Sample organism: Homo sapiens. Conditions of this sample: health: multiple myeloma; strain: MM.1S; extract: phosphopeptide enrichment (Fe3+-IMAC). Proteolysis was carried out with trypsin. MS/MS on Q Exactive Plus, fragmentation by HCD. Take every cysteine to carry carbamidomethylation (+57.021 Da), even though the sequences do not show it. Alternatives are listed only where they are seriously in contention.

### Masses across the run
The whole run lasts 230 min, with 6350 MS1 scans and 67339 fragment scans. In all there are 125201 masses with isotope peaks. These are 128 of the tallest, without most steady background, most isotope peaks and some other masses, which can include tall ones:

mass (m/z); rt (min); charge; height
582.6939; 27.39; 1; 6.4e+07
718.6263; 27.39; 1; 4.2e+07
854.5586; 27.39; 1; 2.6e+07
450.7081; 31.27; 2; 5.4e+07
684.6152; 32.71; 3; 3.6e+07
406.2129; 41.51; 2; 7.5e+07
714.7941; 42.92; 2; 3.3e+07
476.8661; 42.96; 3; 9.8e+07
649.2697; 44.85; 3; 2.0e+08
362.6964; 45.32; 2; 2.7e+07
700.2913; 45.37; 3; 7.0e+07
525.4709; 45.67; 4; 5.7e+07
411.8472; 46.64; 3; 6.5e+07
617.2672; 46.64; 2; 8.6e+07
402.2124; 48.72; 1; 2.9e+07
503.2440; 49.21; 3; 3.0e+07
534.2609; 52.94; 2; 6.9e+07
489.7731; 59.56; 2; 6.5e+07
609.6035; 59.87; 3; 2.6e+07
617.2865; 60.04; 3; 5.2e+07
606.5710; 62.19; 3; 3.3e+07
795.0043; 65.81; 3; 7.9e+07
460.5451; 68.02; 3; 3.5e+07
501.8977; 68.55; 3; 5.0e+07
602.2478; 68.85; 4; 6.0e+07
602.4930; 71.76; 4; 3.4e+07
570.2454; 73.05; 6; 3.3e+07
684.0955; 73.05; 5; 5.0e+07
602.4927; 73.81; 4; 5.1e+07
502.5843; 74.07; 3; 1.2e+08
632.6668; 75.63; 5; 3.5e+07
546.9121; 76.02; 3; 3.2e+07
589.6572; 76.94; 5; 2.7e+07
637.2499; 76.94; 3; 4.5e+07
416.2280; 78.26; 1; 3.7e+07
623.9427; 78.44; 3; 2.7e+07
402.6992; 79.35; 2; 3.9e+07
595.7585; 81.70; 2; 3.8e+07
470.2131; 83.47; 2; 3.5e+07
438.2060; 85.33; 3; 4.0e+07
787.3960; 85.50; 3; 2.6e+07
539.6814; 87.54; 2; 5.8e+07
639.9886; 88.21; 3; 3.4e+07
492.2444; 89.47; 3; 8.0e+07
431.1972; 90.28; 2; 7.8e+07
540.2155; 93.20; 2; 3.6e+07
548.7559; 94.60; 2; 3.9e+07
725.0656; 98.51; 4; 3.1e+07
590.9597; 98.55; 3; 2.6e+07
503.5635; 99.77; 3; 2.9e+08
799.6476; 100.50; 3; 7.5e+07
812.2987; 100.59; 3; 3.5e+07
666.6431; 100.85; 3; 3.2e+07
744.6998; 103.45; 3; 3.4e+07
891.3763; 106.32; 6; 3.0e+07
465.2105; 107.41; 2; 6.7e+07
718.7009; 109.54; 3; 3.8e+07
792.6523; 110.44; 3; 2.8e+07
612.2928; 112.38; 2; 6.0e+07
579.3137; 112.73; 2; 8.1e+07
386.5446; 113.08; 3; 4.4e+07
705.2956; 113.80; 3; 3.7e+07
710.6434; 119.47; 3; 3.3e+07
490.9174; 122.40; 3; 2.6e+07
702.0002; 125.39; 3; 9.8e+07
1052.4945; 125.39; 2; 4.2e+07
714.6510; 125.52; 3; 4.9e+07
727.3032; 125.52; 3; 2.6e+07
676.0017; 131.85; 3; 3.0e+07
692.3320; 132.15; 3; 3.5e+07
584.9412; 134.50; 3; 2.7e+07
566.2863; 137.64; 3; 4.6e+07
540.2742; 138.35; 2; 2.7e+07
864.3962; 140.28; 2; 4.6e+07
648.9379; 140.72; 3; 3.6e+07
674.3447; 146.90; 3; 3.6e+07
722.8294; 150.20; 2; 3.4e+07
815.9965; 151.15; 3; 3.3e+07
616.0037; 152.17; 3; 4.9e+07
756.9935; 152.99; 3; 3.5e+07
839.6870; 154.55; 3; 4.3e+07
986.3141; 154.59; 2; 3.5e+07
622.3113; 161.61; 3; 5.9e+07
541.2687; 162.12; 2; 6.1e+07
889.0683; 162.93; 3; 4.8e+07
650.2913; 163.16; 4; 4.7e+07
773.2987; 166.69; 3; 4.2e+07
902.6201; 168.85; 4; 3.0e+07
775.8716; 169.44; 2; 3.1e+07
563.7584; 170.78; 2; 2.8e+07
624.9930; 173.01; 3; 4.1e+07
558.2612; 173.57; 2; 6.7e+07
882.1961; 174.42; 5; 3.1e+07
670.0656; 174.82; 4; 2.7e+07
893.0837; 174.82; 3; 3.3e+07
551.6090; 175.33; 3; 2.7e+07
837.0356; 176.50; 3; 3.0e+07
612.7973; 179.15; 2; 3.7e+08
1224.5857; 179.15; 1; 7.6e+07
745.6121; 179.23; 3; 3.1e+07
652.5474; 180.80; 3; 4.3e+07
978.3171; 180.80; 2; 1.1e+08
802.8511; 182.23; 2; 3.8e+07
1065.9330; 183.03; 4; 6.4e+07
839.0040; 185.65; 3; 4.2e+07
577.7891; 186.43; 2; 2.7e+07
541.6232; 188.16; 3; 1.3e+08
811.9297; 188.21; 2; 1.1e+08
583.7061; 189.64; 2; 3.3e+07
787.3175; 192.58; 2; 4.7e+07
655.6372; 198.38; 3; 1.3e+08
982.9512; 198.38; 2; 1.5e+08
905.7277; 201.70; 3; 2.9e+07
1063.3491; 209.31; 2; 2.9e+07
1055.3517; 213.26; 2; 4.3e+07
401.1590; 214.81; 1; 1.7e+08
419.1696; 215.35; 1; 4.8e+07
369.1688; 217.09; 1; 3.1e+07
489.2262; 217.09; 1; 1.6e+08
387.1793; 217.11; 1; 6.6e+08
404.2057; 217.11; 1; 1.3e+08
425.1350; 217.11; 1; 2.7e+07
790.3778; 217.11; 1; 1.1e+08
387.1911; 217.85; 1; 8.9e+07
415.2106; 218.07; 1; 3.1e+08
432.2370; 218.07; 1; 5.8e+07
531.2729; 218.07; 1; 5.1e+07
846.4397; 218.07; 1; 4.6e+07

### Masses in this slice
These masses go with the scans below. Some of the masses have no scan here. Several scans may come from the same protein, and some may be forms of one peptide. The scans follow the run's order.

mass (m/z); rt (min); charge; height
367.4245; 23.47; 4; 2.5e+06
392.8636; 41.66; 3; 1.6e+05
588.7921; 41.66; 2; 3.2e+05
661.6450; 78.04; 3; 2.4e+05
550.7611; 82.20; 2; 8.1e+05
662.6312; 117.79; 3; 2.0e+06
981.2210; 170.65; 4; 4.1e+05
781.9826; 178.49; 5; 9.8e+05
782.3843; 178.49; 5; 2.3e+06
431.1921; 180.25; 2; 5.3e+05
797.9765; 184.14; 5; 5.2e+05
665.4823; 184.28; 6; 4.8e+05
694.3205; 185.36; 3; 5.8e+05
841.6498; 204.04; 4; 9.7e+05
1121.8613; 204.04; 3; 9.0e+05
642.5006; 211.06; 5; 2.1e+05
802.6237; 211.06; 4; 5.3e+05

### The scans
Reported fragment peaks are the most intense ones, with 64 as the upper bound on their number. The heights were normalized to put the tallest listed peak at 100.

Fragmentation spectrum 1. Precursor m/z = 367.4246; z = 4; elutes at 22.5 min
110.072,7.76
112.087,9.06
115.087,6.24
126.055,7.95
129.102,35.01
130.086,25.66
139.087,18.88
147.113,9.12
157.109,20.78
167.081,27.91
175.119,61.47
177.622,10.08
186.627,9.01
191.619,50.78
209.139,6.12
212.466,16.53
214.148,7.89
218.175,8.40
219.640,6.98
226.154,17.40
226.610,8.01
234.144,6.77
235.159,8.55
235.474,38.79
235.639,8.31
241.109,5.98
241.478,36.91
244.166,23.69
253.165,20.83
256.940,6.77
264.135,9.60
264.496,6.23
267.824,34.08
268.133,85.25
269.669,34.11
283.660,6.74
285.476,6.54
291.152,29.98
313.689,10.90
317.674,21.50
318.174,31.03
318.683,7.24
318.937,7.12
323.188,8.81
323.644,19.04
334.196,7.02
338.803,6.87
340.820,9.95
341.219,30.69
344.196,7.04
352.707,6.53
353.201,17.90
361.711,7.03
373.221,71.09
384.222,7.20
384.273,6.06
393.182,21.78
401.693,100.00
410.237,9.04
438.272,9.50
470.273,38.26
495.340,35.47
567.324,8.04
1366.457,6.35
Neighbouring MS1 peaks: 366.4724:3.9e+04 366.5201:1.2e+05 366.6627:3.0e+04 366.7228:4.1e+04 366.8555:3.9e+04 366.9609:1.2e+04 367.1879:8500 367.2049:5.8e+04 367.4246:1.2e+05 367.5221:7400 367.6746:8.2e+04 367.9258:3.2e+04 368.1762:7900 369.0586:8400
Sequence: no peptide assigned

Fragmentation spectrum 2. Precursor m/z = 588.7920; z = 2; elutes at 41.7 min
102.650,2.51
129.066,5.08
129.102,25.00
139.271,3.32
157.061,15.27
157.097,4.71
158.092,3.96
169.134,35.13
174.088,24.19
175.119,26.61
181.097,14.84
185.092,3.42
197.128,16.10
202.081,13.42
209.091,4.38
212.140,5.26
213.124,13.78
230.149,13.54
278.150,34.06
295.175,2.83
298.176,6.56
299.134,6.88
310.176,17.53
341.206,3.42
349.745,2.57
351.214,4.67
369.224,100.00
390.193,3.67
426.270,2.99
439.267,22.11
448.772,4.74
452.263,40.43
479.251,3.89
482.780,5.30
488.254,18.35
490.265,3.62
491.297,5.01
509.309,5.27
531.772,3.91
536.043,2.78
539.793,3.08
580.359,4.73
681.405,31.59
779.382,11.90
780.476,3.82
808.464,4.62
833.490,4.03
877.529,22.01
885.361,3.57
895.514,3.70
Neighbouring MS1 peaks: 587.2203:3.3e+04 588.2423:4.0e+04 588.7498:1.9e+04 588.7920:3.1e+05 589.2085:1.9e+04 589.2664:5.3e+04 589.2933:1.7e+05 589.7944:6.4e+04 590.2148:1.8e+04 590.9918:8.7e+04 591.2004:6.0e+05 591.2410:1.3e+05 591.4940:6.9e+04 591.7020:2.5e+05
Sequence: NSPVTKT[Phospho]PPR
Certainty: 0.99
Close rivals: nothing close
From: Eukaryotic translation initiation factor 4E-binding protein 1 (EIF4EBP1, Q13541)
Fragment annotation:
175.119: y1
369.224: y3
779.382: y6
390.193: y6(2+)
488.254: y8(2+)
531.772: y9(2+)
202.081: b2
299.134: b3
158.092: y1-17
351.214: y3-18
452.263: y4-98
580.359: y5-98
681.405: y6-98
341.206: y6-98(2+)
780.476: y7-98
877.529: y8-98
439.267: y8-98(2+)
479.251: y8-18(2+)
482.780: y9-98(2+)
174.088: a2
157.097: int. SP-28
169.134: int. PV-28
185.092: int. SP
197.128: int. PV
212.140: int. TK-18
230.149: int. TK
298.176: int. PVT
426.270: int. PVTK

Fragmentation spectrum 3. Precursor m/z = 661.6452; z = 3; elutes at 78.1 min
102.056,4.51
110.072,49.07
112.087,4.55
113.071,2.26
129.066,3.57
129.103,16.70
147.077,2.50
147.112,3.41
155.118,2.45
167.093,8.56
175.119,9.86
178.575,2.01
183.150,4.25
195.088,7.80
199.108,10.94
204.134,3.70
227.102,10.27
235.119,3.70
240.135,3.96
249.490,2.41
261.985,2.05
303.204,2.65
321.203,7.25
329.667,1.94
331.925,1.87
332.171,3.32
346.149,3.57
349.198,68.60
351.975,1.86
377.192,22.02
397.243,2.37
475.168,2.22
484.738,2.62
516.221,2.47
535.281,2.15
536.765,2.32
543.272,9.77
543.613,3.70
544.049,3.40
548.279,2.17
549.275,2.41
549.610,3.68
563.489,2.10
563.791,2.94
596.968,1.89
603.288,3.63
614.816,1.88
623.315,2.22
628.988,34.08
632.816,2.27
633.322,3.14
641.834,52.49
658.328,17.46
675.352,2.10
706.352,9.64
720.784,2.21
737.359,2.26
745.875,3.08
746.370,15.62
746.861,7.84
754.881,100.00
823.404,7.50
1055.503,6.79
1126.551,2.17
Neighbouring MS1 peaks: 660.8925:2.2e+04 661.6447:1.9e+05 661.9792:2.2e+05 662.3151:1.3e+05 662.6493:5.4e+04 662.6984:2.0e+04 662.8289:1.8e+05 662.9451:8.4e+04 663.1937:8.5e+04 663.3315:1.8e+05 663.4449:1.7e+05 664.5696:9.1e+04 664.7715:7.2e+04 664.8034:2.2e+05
Sequence: S[Phospho]LGHPEPLSNGRPQGNSR
Certainty: 0.90
Close rivals: nothing close
From: Presenilin-1 (PSEN1, P49768)
Fragment annotation:
175.119: y1
658.328: y6
329.667: y6(2+)
536.765: y10(2+)
641.834: y12(2+)
706.352: y13(2+)
754.881: y14(2+)
823.404: y15(2+)
549.275: y15(3+)
475.168: b4
484.738: y9-17(2+)
1055.503: y10-17
633.322: y12-17(2+)
745.875: y14-18(2+)
746.370: y14-17(2+)
240.135: b3-98
377.192: b4-98
603.288: b6-98
628.988: precursor-98(3+)
167.093: int. GH-28
195.088: int. GH
199.108: int. PE-28
227.102: int. PE
235.119: int. HP
102.056: imm E
110.072: imm H
112.087: imm R-17
549.610: y15(3+) M+1

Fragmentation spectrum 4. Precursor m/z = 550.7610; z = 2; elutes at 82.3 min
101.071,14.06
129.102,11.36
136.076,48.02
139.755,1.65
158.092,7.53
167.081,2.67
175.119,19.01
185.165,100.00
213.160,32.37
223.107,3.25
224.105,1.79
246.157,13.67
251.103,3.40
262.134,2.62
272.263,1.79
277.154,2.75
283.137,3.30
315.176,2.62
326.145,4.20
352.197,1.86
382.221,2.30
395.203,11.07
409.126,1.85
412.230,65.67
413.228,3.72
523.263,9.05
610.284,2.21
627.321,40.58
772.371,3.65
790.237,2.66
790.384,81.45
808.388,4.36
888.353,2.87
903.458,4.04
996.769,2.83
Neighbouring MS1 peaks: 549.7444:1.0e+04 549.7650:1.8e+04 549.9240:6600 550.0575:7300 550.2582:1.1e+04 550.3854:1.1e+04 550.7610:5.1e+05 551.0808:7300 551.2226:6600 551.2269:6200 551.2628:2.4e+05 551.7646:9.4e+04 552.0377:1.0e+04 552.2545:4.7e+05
Sequence: unassigned

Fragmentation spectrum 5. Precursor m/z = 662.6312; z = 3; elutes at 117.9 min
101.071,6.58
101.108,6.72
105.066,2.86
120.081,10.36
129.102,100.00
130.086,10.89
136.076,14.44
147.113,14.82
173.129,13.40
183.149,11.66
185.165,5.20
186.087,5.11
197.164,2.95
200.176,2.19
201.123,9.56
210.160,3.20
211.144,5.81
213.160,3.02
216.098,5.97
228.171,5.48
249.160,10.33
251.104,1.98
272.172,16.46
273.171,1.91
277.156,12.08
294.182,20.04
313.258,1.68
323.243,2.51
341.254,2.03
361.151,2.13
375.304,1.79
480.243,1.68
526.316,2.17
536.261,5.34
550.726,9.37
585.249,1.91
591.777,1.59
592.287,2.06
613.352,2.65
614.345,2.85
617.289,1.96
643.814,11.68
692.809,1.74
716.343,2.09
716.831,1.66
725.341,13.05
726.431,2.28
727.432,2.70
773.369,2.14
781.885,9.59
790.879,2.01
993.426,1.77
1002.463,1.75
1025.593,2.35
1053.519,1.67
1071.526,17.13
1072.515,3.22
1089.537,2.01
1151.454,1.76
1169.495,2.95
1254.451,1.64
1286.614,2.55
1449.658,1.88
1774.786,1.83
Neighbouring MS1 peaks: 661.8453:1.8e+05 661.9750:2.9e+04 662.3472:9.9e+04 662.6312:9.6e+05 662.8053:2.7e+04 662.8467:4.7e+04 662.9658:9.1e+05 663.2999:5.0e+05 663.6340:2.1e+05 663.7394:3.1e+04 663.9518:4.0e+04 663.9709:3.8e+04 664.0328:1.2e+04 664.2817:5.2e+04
Sequence: KVIYSQPS[Phospho]ARS[Phospho]EGEFK
Certainty: 0.65
Close rivals: KVIYS[Phospho]QPSARS[Phospho]EGEFK, 0.15; KVIYS[Phospho]QPS[Phospho]ARSEGEFK, 0.05; something unlisted, 0.15
From: Junctional adhesion molecule A (F11R, Q9Y624)
Fragment annotation (top candidate):
147.113: y1
294.182: y2
480.243: y4
228.171: b2
341.254: b3
129.102: y1-18
130.086: y1-17
277.156: y2-17
1169.495: y10-98
585.249: y10-98(2+)
210.160: b2-18
211.144: b2-17
323.243: b3-18
101.108: a1
200.176: a2
313.258: a3
101.071: imm Q
120.081: imm F
136.076: imm Y

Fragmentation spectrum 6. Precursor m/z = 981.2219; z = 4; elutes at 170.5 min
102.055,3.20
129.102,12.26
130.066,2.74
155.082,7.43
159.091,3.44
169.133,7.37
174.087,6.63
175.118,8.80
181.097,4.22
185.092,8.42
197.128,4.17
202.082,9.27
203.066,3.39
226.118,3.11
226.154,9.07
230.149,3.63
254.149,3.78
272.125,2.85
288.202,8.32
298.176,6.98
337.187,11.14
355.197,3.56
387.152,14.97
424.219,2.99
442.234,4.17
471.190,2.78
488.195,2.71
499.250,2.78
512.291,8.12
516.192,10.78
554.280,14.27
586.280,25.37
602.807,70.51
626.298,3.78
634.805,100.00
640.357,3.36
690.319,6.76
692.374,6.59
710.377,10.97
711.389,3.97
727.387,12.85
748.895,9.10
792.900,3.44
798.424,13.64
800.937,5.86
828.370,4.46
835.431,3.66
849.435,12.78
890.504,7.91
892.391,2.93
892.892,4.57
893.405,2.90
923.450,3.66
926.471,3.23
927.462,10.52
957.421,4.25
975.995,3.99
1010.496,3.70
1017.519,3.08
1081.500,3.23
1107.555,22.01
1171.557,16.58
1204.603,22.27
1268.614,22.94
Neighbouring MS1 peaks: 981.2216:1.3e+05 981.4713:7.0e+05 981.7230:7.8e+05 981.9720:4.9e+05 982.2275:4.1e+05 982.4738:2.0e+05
Sequence: NSPVTKT[Phospho]PPRDLPTIPGVTSPSSDEPPM[Oxidation]EASQSHLR
Certainty: 0.75
Close rivals: NSPVTKTPPRDLPT[Phospho]IPGVTSPSSDEPPM[Oxidation]EASQSHLR, 0.10; something unlisted, 0.15
From: Eukaryotic translation initiation factor 4E-binding protein 1 (EIF4EBP1, Q13541)
Fragment annotation (top candidate):
175.118: y1
288.202: y2
512.291: y4
640.357: y5
727.387: y6
798.424: y7
927.462: y8
1171.557: y10
586.280: y10(2+)
1268.614: y11
634.805: y11(2+)
892.391: y16(2+)
202.082: b2
499.250: b5
792.900: b14(2+)
849.435: b15(2+)
926.471: b17(2+)
975.995: b18(2+)
355.197: y6-18(2+)
1010.496: y9-64
1107.555: y10-64
554.280: y10-64(2+)
1204.603: y11-64
602.807: y11-64(2+)
626.298: y11-17(2+)
690.319: y12-18(2+)
710.377: b7-98
1017.519: b19-18(2+)
174.087: a2
155.082: int. PG
169.133: int. PV-28
185.092: int. SP
197.128: int. PV
203.066: int. SD
230.149: int. TK
254.149: int. PGV
272.125: int. SPS
298.176: int. PVT
387.152: int. PSSD
471.190: int. EPPM[Oxidation]
516.192: int. PSSDE
102.055: imm E
892.892: y16(2+) M+1

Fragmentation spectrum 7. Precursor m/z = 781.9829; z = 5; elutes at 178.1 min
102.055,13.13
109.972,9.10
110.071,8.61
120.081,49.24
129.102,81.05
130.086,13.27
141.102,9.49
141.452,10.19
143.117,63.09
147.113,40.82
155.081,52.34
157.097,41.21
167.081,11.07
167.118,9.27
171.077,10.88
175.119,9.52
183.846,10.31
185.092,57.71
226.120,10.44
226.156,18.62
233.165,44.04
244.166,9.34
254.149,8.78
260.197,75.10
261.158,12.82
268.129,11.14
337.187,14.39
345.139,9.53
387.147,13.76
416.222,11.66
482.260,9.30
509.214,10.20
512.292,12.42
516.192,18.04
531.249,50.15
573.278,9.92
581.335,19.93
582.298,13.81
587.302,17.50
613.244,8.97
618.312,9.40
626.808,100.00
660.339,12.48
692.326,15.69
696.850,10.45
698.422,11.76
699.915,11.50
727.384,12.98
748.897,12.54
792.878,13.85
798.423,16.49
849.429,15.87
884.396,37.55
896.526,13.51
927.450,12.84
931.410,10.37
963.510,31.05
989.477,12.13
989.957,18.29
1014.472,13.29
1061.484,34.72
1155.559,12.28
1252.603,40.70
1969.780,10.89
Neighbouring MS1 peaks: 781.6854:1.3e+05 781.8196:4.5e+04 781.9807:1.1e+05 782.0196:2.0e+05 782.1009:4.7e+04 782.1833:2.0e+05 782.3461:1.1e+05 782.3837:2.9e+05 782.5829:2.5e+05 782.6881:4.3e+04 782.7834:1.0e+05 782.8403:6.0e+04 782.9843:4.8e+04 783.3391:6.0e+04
Sequence: NS[Phospho]PVTKTPPRDLPTIPGVTSPSSDEPPMEASQSHLR
Certainty: 0.60
Close rivals: NSPVTKT[Phospho]PPRDLPTIPGVTSPSSDEPPMEASQSHLR, 0.20; something unlisted, 0.20
From: Eukaryotic translation initiation factor 4E-binding protein 1 (EIF4EBP1, Q13541)
Fragment annotation (top candidate):
175.119: y1
512.292: y4
727.384: y6
798.423: y7
927.450: y8
1155.559: y10
1252.603: y11
626.808: y11(2+)
884.396: y16(2+)
792.878: b14(2+)
849.429: b15(2+)
254.149: int. PGV
387.147: int. PSSD
516.192: int. PSSDE
613.244: int. PSSDEP
102.055: imm E
110.071: imm H

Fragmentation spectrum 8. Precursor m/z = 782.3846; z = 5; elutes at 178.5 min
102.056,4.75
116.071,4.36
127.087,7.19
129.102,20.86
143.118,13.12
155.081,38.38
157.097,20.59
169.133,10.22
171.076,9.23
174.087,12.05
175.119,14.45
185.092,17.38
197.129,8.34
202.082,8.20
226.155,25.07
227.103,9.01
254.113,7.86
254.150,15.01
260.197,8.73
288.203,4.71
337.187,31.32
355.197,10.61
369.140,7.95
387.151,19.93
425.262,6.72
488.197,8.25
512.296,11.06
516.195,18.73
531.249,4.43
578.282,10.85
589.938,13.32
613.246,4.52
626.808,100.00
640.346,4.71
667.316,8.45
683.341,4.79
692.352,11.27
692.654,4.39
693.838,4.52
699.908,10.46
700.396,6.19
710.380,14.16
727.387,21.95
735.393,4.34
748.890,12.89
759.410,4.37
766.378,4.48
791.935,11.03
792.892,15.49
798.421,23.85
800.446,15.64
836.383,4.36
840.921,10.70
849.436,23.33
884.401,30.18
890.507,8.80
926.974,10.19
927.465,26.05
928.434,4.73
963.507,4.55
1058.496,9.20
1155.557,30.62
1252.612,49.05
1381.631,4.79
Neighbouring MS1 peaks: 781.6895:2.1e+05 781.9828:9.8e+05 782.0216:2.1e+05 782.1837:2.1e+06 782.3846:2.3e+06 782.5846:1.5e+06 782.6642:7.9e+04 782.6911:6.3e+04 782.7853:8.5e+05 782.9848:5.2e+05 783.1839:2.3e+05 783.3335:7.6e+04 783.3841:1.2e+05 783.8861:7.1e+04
Sequence: NSPVTKT[Phospho]PPRDLPTIPGVTSPSSDEPPMEASQSHLR with an M+2 precursor
Certainty: 0.55
Close rivals: NSPVT[Phospho]KTPPRDLPTIPGVTSPSSDEPPMEASQSHLR with an M+2 precursor, 0.20; NS[Phospho]PVTKTPPRDLPTIPGVTSPSSDEPPMEASQSHLR with an M+2 precursor, 0.20
From: Eukaryotic translation initiation factor 4E-binding protein 1 (EIF4EBP1, Q13541)
Fragment annotation (top candidate):
175.119: y1
288.203: y2
425.262: y3
512.296: y4
640.346: y5
727.387: y6
798.421: y7
927.465: y8
1058.496: y9
1155.557: y10
578.282: y10(2+)
1252.612: y11
626.808: y11(2+)
884.401: y16(2+)
589.938: y16(3+)
202.082: b2
693.838: b12(2+)
792.892: b14(2+)
849.436: b15(2+)
710.380: b7-98
800.446: b15-98(2+)
840.921: b15-17(2+)
174.087: a2
127.087: int. PG-28
129.102: int. GV-28
155.081: int. PG
157.097: int. GV
169.133: int. PV-28
185.092: int. SP
197.129: int. PV
227.103: int. EP
254.150: int. PGV
355.197: int. PGVT
387.151: int. PSSD
516.195: int. PSSDE
613.246: int. PSSDEP
102.056: imm E

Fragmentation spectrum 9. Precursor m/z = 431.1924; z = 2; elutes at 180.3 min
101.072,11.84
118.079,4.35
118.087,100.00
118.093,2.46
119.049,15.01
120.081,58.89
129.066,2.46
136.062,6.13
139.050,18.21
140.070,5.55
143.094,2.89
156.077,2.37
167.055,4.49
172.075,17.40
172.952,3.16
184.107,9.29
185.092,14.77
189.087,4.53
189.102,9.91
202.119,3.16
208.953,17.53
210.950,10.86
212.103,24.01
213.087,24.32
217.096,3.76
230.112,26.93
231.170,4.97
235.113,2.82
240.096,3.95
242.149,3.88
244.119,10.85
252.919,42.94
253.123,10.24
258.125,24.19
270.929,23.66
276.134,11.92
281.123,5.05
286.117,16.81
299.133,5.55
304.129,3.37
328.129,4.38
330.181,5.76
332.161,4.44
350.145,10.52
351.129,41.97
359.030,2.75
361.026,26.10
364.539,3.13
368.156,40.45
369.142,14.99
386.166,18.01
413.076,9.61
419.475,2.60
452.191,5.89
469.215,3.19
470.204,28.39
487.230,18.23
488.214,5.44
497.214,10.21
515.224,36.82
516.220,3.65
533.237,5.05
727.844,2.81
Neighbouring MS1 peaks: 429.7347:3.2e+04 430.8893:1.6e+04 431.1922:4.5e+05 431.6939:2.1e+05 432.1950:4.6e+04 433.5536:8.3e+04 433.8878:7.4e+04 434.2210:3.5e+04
Sequence: QTSS[Phospho]FLV
Certainty: 0.75
Close rivals: QTS[Phospho]SFLV, 0.25
From: Junctional adhesion molecule A (F11R, Q9Y624)
Fragment annotation (top candidate):
118.087: y1
231.170: y2
230.112: b2
212.103: b2-18
213.087: b2-17
299.133: b3-18
386.166: b4-98
533.237: b5-98
101.072: a1
202.119: a2
120.081: imm F

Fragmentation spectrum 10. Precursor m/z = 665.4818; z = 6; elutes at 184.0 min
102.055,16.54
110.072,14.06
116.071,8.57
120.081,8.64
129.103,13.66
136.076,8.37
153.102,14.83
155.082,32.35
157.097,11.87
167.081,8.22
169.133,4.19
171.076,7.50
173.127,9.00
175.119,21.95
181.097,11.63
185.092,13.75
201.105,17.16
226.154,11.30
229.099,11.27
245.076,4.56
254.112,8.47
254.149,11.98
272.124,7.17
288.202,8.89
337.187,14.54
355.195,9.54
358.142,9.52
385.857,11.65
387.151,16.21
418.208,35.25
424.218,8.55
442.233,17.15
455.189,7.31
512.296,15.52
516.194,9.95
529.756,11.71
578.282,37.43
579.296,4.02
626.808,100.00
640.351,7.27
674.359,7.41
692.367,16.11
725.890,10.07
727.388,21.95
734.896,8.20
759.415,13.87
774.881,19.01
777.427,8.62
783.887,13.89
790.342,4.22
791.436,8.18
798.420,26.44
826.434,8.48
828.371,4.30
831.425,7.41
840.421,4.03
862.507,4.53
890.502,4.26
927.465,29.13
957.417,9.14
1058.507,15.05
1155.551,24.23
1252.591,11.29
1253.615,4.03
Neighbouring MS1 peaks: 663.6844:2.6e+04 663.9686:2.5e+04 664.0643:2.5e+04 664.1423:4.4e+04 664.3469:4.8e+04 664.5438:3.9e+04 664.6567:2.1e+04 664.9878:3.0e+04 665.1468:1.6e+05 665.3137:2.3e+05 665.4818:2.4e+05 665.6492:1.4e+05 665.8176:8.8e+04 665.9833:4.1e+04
Sequence: NS[Phospho]PVTKT[Phospho]PPRDLPTIPGVTSPSSDEPPMEASQSHLR with an M+2 precursor
Certainty: 0.50
Close rivals: NS[Phospho]PVT[Phospho]KTPPRDLPTIPGVTSPSSDEPPMEASQSHLR with an M+2 precursor, 0.15; NS[Phospho]PVTKTPPRDLPT[Phospho]IPGVTSPSSDEPPMEASQSHLR with an M+2 precursor, 0.10; something unlisted, 0.25
From: Eukaryotic translation initiation factor 4E-binding protein 1 (EIF4EBP1, Q13541), if the peptide is right
Fragment annotation (top candidate):
175.119: y1
288.202: y2
512.296: y4
640.351: y5
727.388: y6
798.420: y7
927.465: y8
1058.507: y9
529.756: y9(2+)
1155.551: y10
578.282: y10(2+)
385.857: y10(3+)
626.808: y11(2+)
418.208: y11(3+)
355.195: y6-18(2+)
790.342: b7-98
783.887: b14-98(2+)
840.421: b15-98(2+)
129.103: int. GV-28
155.082: int. PG
157.097: int. GV
167.081: int. SP-18
185.092: int. SP
201.105: int. PM-28
229.099: int. PM
245.076: int. DE
254.112: int. SPS-18
254.149: int. PGV
272.124: int. SPS
358.142: int. PME
387.151: int. PSSD
442.233: int. PGVTS
516.194: int. PSSDE
102.055: imm E
110.072: imm H

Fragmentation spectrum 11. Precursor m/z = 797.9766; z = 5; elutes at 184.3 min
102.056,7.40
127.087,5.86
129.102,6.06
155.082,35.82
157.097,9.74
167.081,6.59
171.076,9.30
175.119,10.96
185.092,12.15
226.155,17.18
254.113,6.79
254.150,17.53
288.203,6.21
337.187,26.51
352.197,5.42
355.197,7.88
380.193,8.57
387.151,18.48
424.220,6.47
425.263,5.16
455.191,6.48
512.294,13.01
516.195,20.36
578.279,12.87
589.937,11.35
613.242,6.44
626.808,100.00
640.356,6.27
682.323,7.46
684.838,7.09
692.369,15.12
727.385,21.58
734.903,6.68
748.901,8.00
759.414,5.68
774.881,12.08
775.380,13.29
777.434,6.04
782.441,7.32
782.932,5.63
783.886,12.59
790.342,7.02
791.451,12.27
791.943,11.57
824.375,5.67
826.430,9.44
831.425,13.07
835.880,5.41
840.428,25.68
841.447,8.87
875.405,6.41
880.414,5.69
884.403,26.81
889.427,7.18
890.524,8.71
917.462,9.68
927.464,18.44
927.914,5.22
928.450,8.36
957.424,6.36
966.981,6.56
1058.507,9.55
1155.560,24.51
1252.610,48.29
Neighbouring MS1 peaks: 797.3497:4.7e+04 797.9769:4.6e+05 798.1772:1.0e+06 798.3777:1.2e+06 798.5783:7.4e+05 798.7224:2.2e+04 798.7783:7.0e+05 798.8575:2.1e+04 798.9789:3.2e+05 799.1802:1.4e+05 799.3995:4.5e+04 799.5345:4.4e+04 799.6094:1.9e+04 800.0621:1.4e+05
Sequence: NS[Phospho]PVTKT[Phospho]PPRDLPTIPGVTSPSSDEPPMEASQSHLR
Certainty: 0.75
Close rivals: NS[Phospho]PVT[Phospho]KTPPRDLPTIPGVTSPSSDEPPMEASQSHLR, 0.20
From: Eukaryotic translation initiation factor 4E-binding protein 1 (EIF4EBP1, Q13541)
Fragment annotation (top candidate):
175.119: y1
288.203: y2
425.263: y3
512.294: y4
640.356: y5
727.385: y6
927.464: y8
1058.507: y9
1155.560: y10
578.279: y10(2+)
1252.610: y11
626.808: y11(2+)
835.880: y15(2+)
884.403: y16(2+)
589.937: y16(3+)
927.914: y17(2+)
889.427: b15(2+)
682.323: y12-18(2+)
875.405: y16-18(2+)
380.193: b4-98
790.342: b7-98
684.838: b12-98(2+)
783.886: b14-98(2+)
840.428: b15-98(2+)
880.414: b15-18(2+)
917.462: b17-98(2+)
127.087: int. PG-28
129.102: int. GV-28
155.082: int. PG
157.097: int. GV
167.081: int. SP-18
185.092: int. SP
254.150: int. PGV
355.197: int. PGVT
387.151: int. PSSD
516.195: int. PSSDE
613.242: int. PSSDEP
102.056: imm E

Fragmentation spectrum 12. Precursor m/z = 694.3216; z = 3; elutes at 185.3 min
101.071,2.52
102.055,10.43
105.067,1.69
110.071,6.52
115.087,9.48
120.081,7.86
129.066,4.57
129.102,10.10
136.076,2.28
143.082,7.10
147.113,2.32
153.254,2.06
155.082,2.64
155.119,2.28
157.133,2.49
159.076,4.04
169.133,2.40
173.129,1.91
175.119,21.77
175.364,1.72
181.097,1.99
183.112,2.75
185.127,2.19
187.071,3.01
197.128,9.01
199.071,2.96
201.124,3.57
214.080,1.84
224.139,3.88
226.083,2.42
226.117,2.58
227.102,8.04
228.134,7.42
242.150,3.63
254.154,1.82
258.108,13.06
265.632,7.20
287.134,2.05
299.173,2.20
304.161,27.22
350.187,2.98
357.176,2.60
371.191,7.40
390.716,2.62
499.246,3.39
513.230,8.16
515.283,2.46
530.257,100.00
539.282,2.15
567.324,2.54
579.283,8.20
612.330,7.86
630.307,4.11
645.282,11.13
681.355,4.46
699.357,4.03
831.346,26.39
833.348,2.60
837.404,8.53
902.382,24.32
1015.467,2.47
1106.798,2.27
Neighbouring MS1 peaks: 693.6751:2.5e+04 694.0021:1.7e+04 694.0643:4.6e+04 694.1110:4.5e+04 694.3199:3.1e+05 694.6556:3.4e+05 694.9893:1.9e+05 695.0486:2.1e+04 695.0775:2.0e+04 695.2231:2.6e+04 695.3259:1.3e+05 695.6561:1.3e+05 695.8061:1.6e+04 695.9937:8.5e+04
Sequence: AAVQELSSS[Phospho]ILAGEDPEER
Certainty: 0.60
Close rivals: AAVQELSS[Phospho]SILAGEDPEER, 0.25; AAVQELS[Phospho]SSILAGEDPEER, 0.10
From: Presenilin-1 (PSEN1, P49768)
Fragment annotation (top candidate):
175.119: y1
304.161: y2
530.257: y4
265.632: y4(2+)
645.282: y5
831.346: y7
902.382: y8
1015.467: y9
143.082: b2
242.150: b3
499.246: b5
612.330: b6
287.134: y2-17
513.230: y4-17
224.139: b3-18
681.355: b7-18
115.087: a2
129.066: int. AG
157.133: int. LA-28
159.076: int. GE-28
173.129: int. LS-28
183.112: int. LS-18
185.127: int. LA
187.071: int. GE
201.124: int. LS
227.102: int. PE
228.134: int. VQ
258.108: int. QE
299.173: int. AVQ
357.176: int. VQE
371.191: int. QEL
101.071: imm Q
102.055: imm E

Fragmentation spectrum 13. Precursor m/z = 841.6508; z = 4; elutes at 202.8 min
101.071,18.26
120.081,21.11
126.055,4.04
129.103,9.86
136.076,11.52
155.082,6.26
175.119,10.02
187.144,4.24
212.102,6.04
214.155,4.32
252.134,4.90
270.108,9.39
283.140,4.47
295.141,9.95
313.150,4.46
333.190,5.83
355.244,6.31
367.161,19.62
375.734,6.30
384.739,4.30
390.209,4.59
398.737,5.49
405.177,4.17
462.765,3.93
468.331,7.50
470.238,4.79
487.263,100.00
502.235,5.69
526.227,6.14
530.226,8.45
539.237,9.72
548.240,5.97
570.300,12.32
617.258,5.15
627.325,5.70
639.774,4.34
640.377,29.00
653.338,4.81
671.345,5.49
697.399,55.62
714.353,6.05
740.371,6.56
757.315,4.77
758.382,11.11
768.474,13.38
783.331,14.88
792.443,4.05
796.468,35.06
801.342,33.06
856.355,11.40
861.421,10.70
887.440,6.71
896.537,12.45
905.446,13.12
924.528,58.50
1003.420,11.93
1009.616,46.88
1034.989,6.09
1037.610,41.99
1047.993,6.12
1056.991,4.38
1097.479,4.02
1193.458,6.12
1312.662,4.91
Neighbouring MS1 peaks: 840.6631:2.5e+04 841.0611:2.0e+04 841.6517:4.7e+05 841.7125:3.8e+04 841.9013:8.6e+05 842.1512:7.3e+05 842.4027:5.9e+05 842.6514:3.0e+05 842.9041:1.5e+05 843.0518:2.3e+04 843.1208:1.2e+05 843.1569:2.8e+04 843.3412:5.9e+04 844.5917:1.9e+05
Sequence: RVVLGDGVQLPPGDYSTT[Phospho]PGGTLFSTT[Phospho]PGGTR
Certainty: 0.35
Close rivals: RVVLGDGVQLPPGDYS[Phospho]TTPGGTLFSTT[Phospho]PGGTR, 0.15; RVVLGDGVQLPPGDYSTTPGGT[Phospho]LFSTT[Phospho]PGGTR, 0.15; RVVLGDGVQLPPGDY[Phospho]STTPGGTLFSTT[Phospho]PGGTR, 0.10; something unlisted, 0.25
From: Eukaryotic translation initiation factor 4E-binding protein 1 (EIF4EBP1, Q13541), if the peptide is right
Fragment annotation (top candidate):
175.119: y1
333.190: y3
390.209: y4
487.263: y5
856.355: y8
1003.420: y9
355.244: b3
468.331: b4
640.377: b6
697.399: b7
796.468: b8
398.737: b8(2+)
924.528: b9
462.765: b9(2+)
1037.610: b10
470.238: y5-17
570.300: y6-98
671.345: y7-98
758.382: y8-98
905.446: y9-98
768.474: a8
1009.616: a10
155.082: int. PG
212.102: int. PGG
252.134: int. PPG
270.108: int. PGD
313.150: int. PGGT
367.161: int. PPGD
530.226: int. PPGDY
617.258: int. PPGDYS
101.071: imm Q
120.081: imm F
136.076: imm Y

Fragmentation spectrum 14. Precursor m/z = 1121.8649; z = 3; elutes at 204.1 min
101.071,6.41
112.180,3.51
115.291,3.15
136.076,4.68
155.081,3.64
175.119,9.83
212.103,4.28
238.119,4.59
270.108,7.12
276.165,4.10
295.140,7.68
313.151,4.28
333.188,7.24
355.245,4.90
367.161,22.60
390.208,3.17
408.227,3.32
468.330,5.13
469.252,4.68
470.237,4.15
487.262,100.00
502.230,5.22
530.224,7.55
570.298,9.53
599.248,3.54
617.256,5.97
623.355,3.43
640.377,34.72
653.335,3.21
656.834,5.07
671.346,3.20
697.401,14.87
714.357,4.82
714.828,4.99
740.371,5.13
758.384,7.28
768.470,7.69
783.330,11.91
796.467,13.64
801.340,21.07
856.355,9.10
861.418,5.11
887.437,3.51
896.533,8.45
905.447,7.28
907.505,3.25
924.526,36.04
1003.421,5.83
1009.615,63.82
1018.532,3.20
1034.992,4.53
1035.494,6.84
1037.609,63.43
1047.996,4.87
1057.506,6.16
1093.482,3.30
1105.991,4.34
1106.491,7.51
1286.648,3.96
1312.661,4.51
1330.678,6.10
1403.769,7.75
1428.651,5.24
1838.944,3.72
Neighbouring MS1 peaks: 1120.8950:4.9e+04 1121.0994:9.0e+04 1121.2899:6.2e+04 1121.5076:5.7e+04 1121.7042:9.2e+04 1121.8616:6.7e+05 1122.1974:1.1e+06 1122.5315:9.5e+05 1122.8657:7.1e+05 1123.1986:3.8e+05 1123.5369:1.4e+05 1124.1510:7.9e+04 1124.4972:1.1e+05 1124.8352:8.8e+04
Sequence: RVVLGDGVQLPPGDYSTT[Phospho]PGGTLFSTT[Phospho]PGGTR
Certainty: 0.45
Close rivals: RVVLGDGVQLPPGDYS[Phospho]TTPGGTLFSTT[Phospho]PGGTR, 0.30; RVVLGDGVQLPPGDYST[Phospho]TPGGTLFSTT[Phospho]PGGTR, 0.10; RVVLGDGVQLPPGDY[Phospho]STTPGGTLFSTT[Phospho]PGGTR, 0.05
From: Eukaryotic translation initiation factor 4E-binding protein 1 (EIF4EBP1, Q13541)
Fragment annotation (top candidate):
175.119: y1
276.165: y2
333.188: y3
390.208: y4
487.262: y5
856.355: y8
1003.421: y9
1428.651: y14
714.828: y14(2+)
355.245: b3
468.330: b4
640.377: b6
697.401: b7
796.467: b8
924.526: b9
1037.609: b10
1403.769: b14
469.252: y5-18
470.237: y5-17
570.298: y6-98
671.346: y7-98
758.384: y8-98
905.447: y9-98
1018.532: y10-98
1330.678: y14-98
623.355: b6-17
907.505: b9-17
768.470: a8
896.533: a9
1009.615: a10
155.081: int. PG
212.103: int. PGG
270.108: int. PGD
313.151: int. PGGT
367.161: int. PPGD
530.224: int. PPGDY
617.256: int. PPGDYS
101.071: imm Q
136.076: imm Y

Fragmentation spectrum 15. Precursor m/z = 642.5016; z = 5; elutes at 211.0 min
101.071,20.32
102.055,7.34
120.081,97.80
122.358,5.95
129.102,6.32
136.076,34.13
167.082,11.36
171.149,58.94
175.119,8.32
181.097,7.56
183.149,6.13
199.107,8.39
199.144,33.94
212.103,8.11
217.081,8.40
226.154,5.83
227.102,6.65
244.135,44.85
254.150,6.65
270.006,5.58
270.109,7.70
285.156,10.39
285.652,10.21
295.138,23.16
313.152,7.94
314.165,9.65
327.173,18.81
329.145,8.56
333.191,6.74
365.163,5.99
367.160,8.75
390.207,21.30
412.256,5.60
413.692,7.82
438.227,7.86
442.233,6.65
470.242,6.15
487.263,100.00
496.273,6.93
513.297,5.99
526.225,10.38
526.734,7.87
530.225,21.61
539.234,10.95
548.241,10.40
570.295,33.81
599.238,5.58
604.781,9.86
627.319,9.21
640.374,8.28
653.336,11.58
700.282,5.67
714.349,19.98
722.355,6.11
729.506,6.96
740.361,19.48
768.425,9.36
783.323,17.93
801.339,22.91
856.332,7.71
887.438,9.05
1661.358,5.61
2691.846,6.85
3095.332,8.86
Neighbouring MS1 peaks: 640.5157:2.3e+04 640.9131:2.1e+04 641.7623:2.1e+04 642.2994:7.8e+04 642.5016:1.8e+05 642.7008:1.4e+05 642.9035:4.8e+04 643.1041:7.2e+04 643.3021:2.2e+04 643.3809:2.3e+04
Sequence: VVLGDGVQLPPGDYSTT[Phospho]PGGTLFSTT[Phospho]PGGTR with an M+1 precursor
Certainty: 0.30
Close rivals: VVLGDGVQLPPGDYSTTPGGTLFS[Phospho]TT[Phospho]PGGTR with an M+1 precursor, 0.15; VVLGDGVQLPPGDYS[Phospho]TTPGGTLFSTT[Phospho]PGGTR with an M+1 precursor, 0.10; VVLGDGVQLPPGDYSTTPGGT[Phospho]LFSTT[Phospho]PGGTR with an M+1 precursor, 0.10; something unlisted, 0.35
From: Eukaryotic translation initiation factor 4E-binding protein 1 (EIF4EBP1, Q13541), if the peptide is right
Fragment annotation (top candidate):
175.119: y1
333.191: y3
390.207: y4
487.263: y5
244.135: y5(2+)
199.144: b2
768.425: b8
570.295: y6-98
285.652: y6-98(2+)
171.149: a2
212.103: int. PGG
270.109: int. PGD
285.156: int. GVQ
313.152: int. PGGT
329.145: int. GDGV
367.160: int. PPGD
530.225: int. PPGDY
101.071: imm Q
120.081: imm F
136.076: imm Y

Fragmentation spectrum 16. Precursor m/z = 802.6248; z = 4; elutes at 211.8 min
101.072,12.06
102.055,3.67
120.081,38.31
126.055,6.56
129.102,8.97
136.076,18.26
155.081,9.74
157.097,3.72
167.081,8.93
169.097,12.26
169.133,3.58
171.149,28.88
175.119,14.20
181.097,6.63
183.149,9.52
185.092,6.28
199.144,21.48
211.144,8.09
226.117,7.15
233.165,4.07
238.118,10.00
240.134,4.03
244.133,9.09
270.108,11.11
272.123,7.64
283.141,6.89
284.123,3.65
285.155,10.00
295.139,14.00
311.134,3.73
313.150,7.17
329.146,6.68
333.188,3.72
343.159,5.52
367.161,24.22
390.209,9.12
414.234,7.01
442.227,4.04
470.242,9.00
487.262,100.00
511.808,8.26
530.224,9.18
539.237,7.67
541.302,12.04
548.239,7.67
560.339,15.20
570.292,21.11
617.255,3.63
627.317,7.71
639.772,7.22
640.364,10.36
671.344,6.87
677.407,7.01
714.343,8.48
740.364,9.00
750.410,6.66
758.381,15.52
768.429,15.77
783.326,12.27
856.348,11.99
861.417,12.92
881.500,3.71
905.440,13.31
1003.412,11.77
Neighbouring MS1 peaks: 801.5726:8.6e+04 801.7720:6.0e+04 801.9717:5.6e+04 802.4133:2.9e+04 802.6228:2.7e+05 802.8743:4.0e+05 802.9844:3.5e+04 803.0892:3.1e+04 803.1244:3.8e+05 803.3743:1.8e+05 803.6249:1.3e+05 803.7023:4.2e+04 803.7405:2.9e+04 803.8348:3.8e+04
Sequence: VVLGDGVQLPPGDYSTT[Phospho]PGGTLFSTT[Phospho]PGGTR
Certainty: 0.45
Close rivals: VVLGDGVQLPPGDYS[Phospho]TTPGGTLFSTT[Phospho]PGGTR, 0.15; VVLGDGVQLPPGDYST[Phospho]TPGGTLFSTT[Phospho]PGGTR, 0.15; something unlisted, 0.25
From: Eukaryotic translation initiation factor 4E-binding protein 1 (EIF4EBP1, Q13541), if the peptide is right
Fragment annotation (top candidate):
175.119: y1
333.188: y3
390.209: y4
487.262: y5
244.133: y5(2+)
856.348: y8
1003.412: y9
199.144: b2
541.302: b6
640.364: b7
768.429: b8
881.500: b9
470.242: y5-17
570.292: y6-98
671.344: y7-98
758.381: y8-98
905.440: y9-98
750.410: b8-18
171.149: a2
129.102: int. GV-28
155.081: int. PG
157.097: int. GV
183.149: int. LP-28
211.144: int. LP
270.108: int. PGD
272.123: int. DGV
285.155: int. GVQ
313.150: int. PGGT
329.146: int. GDGV
343.159: int. LGDG
367.161: int. PPGD
530.224: int. PPGDY
617.255: int. PPGDYS
101.072: imm Q
120.081: imm F
136.076: imm Y

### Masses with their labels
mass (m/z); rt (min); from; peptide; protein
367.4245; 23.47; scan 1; unassigned; -
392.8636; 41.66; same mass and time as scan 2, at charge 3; NSPVTKT[Phospho]PPR; EIF4EBP1
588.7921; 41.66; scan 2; NSPVTKT[Phospho]PPR; EIF4EBP1
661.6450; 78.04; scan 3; S[Phospho]LGHPEPLSNGRPQGNSR; PSEN1
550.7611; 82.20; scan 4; unassigned; -
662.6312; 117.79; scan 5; KVIYSQPS[Phospho]ARS[Phospho]EGEFK (site uncertain); F11R
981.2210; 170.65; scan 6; NSPVTKT[Phospho]PPRDLPTIPGVTSPSSDEPPM[Oxidation]EASQSHLR (site uncertain); EIF4EBP1
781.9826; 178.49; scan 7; NS[Phospho]PVTKTPPRDLPTIPGVTSPSSDEPPMEASQSHLR (site uncertain); EIF4EBP1
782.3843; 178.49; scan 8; NSPVTKT[Phospho]PPRDLPTIPGVTSPSSDEPPMEASQSHLR with an M+2 precursor (site uncertain); EIF4EBP1
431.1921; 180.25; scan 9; QTSS[Phospho]FLV (site uncertain); F11R
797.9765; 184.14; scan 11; NS[Phospho]PVTKT[Phospho]PPRDLPTIPGVTSPSSDEPPMEASQSHLR (site uncertain); EIF4EBP1
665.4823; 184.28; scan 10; NS[Phospho]PVTKT[Phospho]PPRDLPTIPGVTSPSSDEPPMEASQSHLR with an M+2 precursor (uncertain); EIF4EBP1, if the peptide is right
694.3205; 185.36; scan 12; AAVQELSSS[Phospho]ILAGEDPEER (site uncertain); PSEN1
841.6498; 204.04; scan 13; RVVLGDGVQLPPGDYSTT[Phospho]PGGTLFSTT[Phospho]PGGTR (only a guess); EIF4EBP1, if the peptide is right
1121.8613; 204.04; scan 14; RVVLGDGVQLPPGDYSTT[Phospho]PGGTLFSTT[Phospho]PGGTR (site uncertain); EIF4EBP1
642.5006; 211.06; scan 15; VVLGDGVQLPPGDYSTT[Phospho]PGGTLFSTT[Phospho]PGGTR with an M+1 precursor (only a guess); EIF4EBP1, if the peptide is right
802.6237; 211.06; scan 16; VVLGDGVQLPPGDYSTT[Phospho]PGGTLFSTT[Phospho]PGGTR (only a guess); EIF4EBP1, if the peptide is right

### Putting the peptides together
- Scans 2, 6, 7, 8, 11 and 14: 3 peptides of Eukaryotic translation initiation factor 4E-binding protein 1 (EIF4EBP1, Q13541). These scans cover residues 20-51 and 64-99 of its 118 residues. Scans 10, 13, 15 and 16 may belong here too.
- Scans 3 and 12: 2 peptides of Presenilin-1 (PSEN1, P49768). These scans cover residues 43-60 and 359-377 of its 467 residues.
- Scans 5 and 9: 2 peptides of Junctional adhesion molecule A (F11R, Q9Y624). These scans cover residues 277-299 of its 299 residues.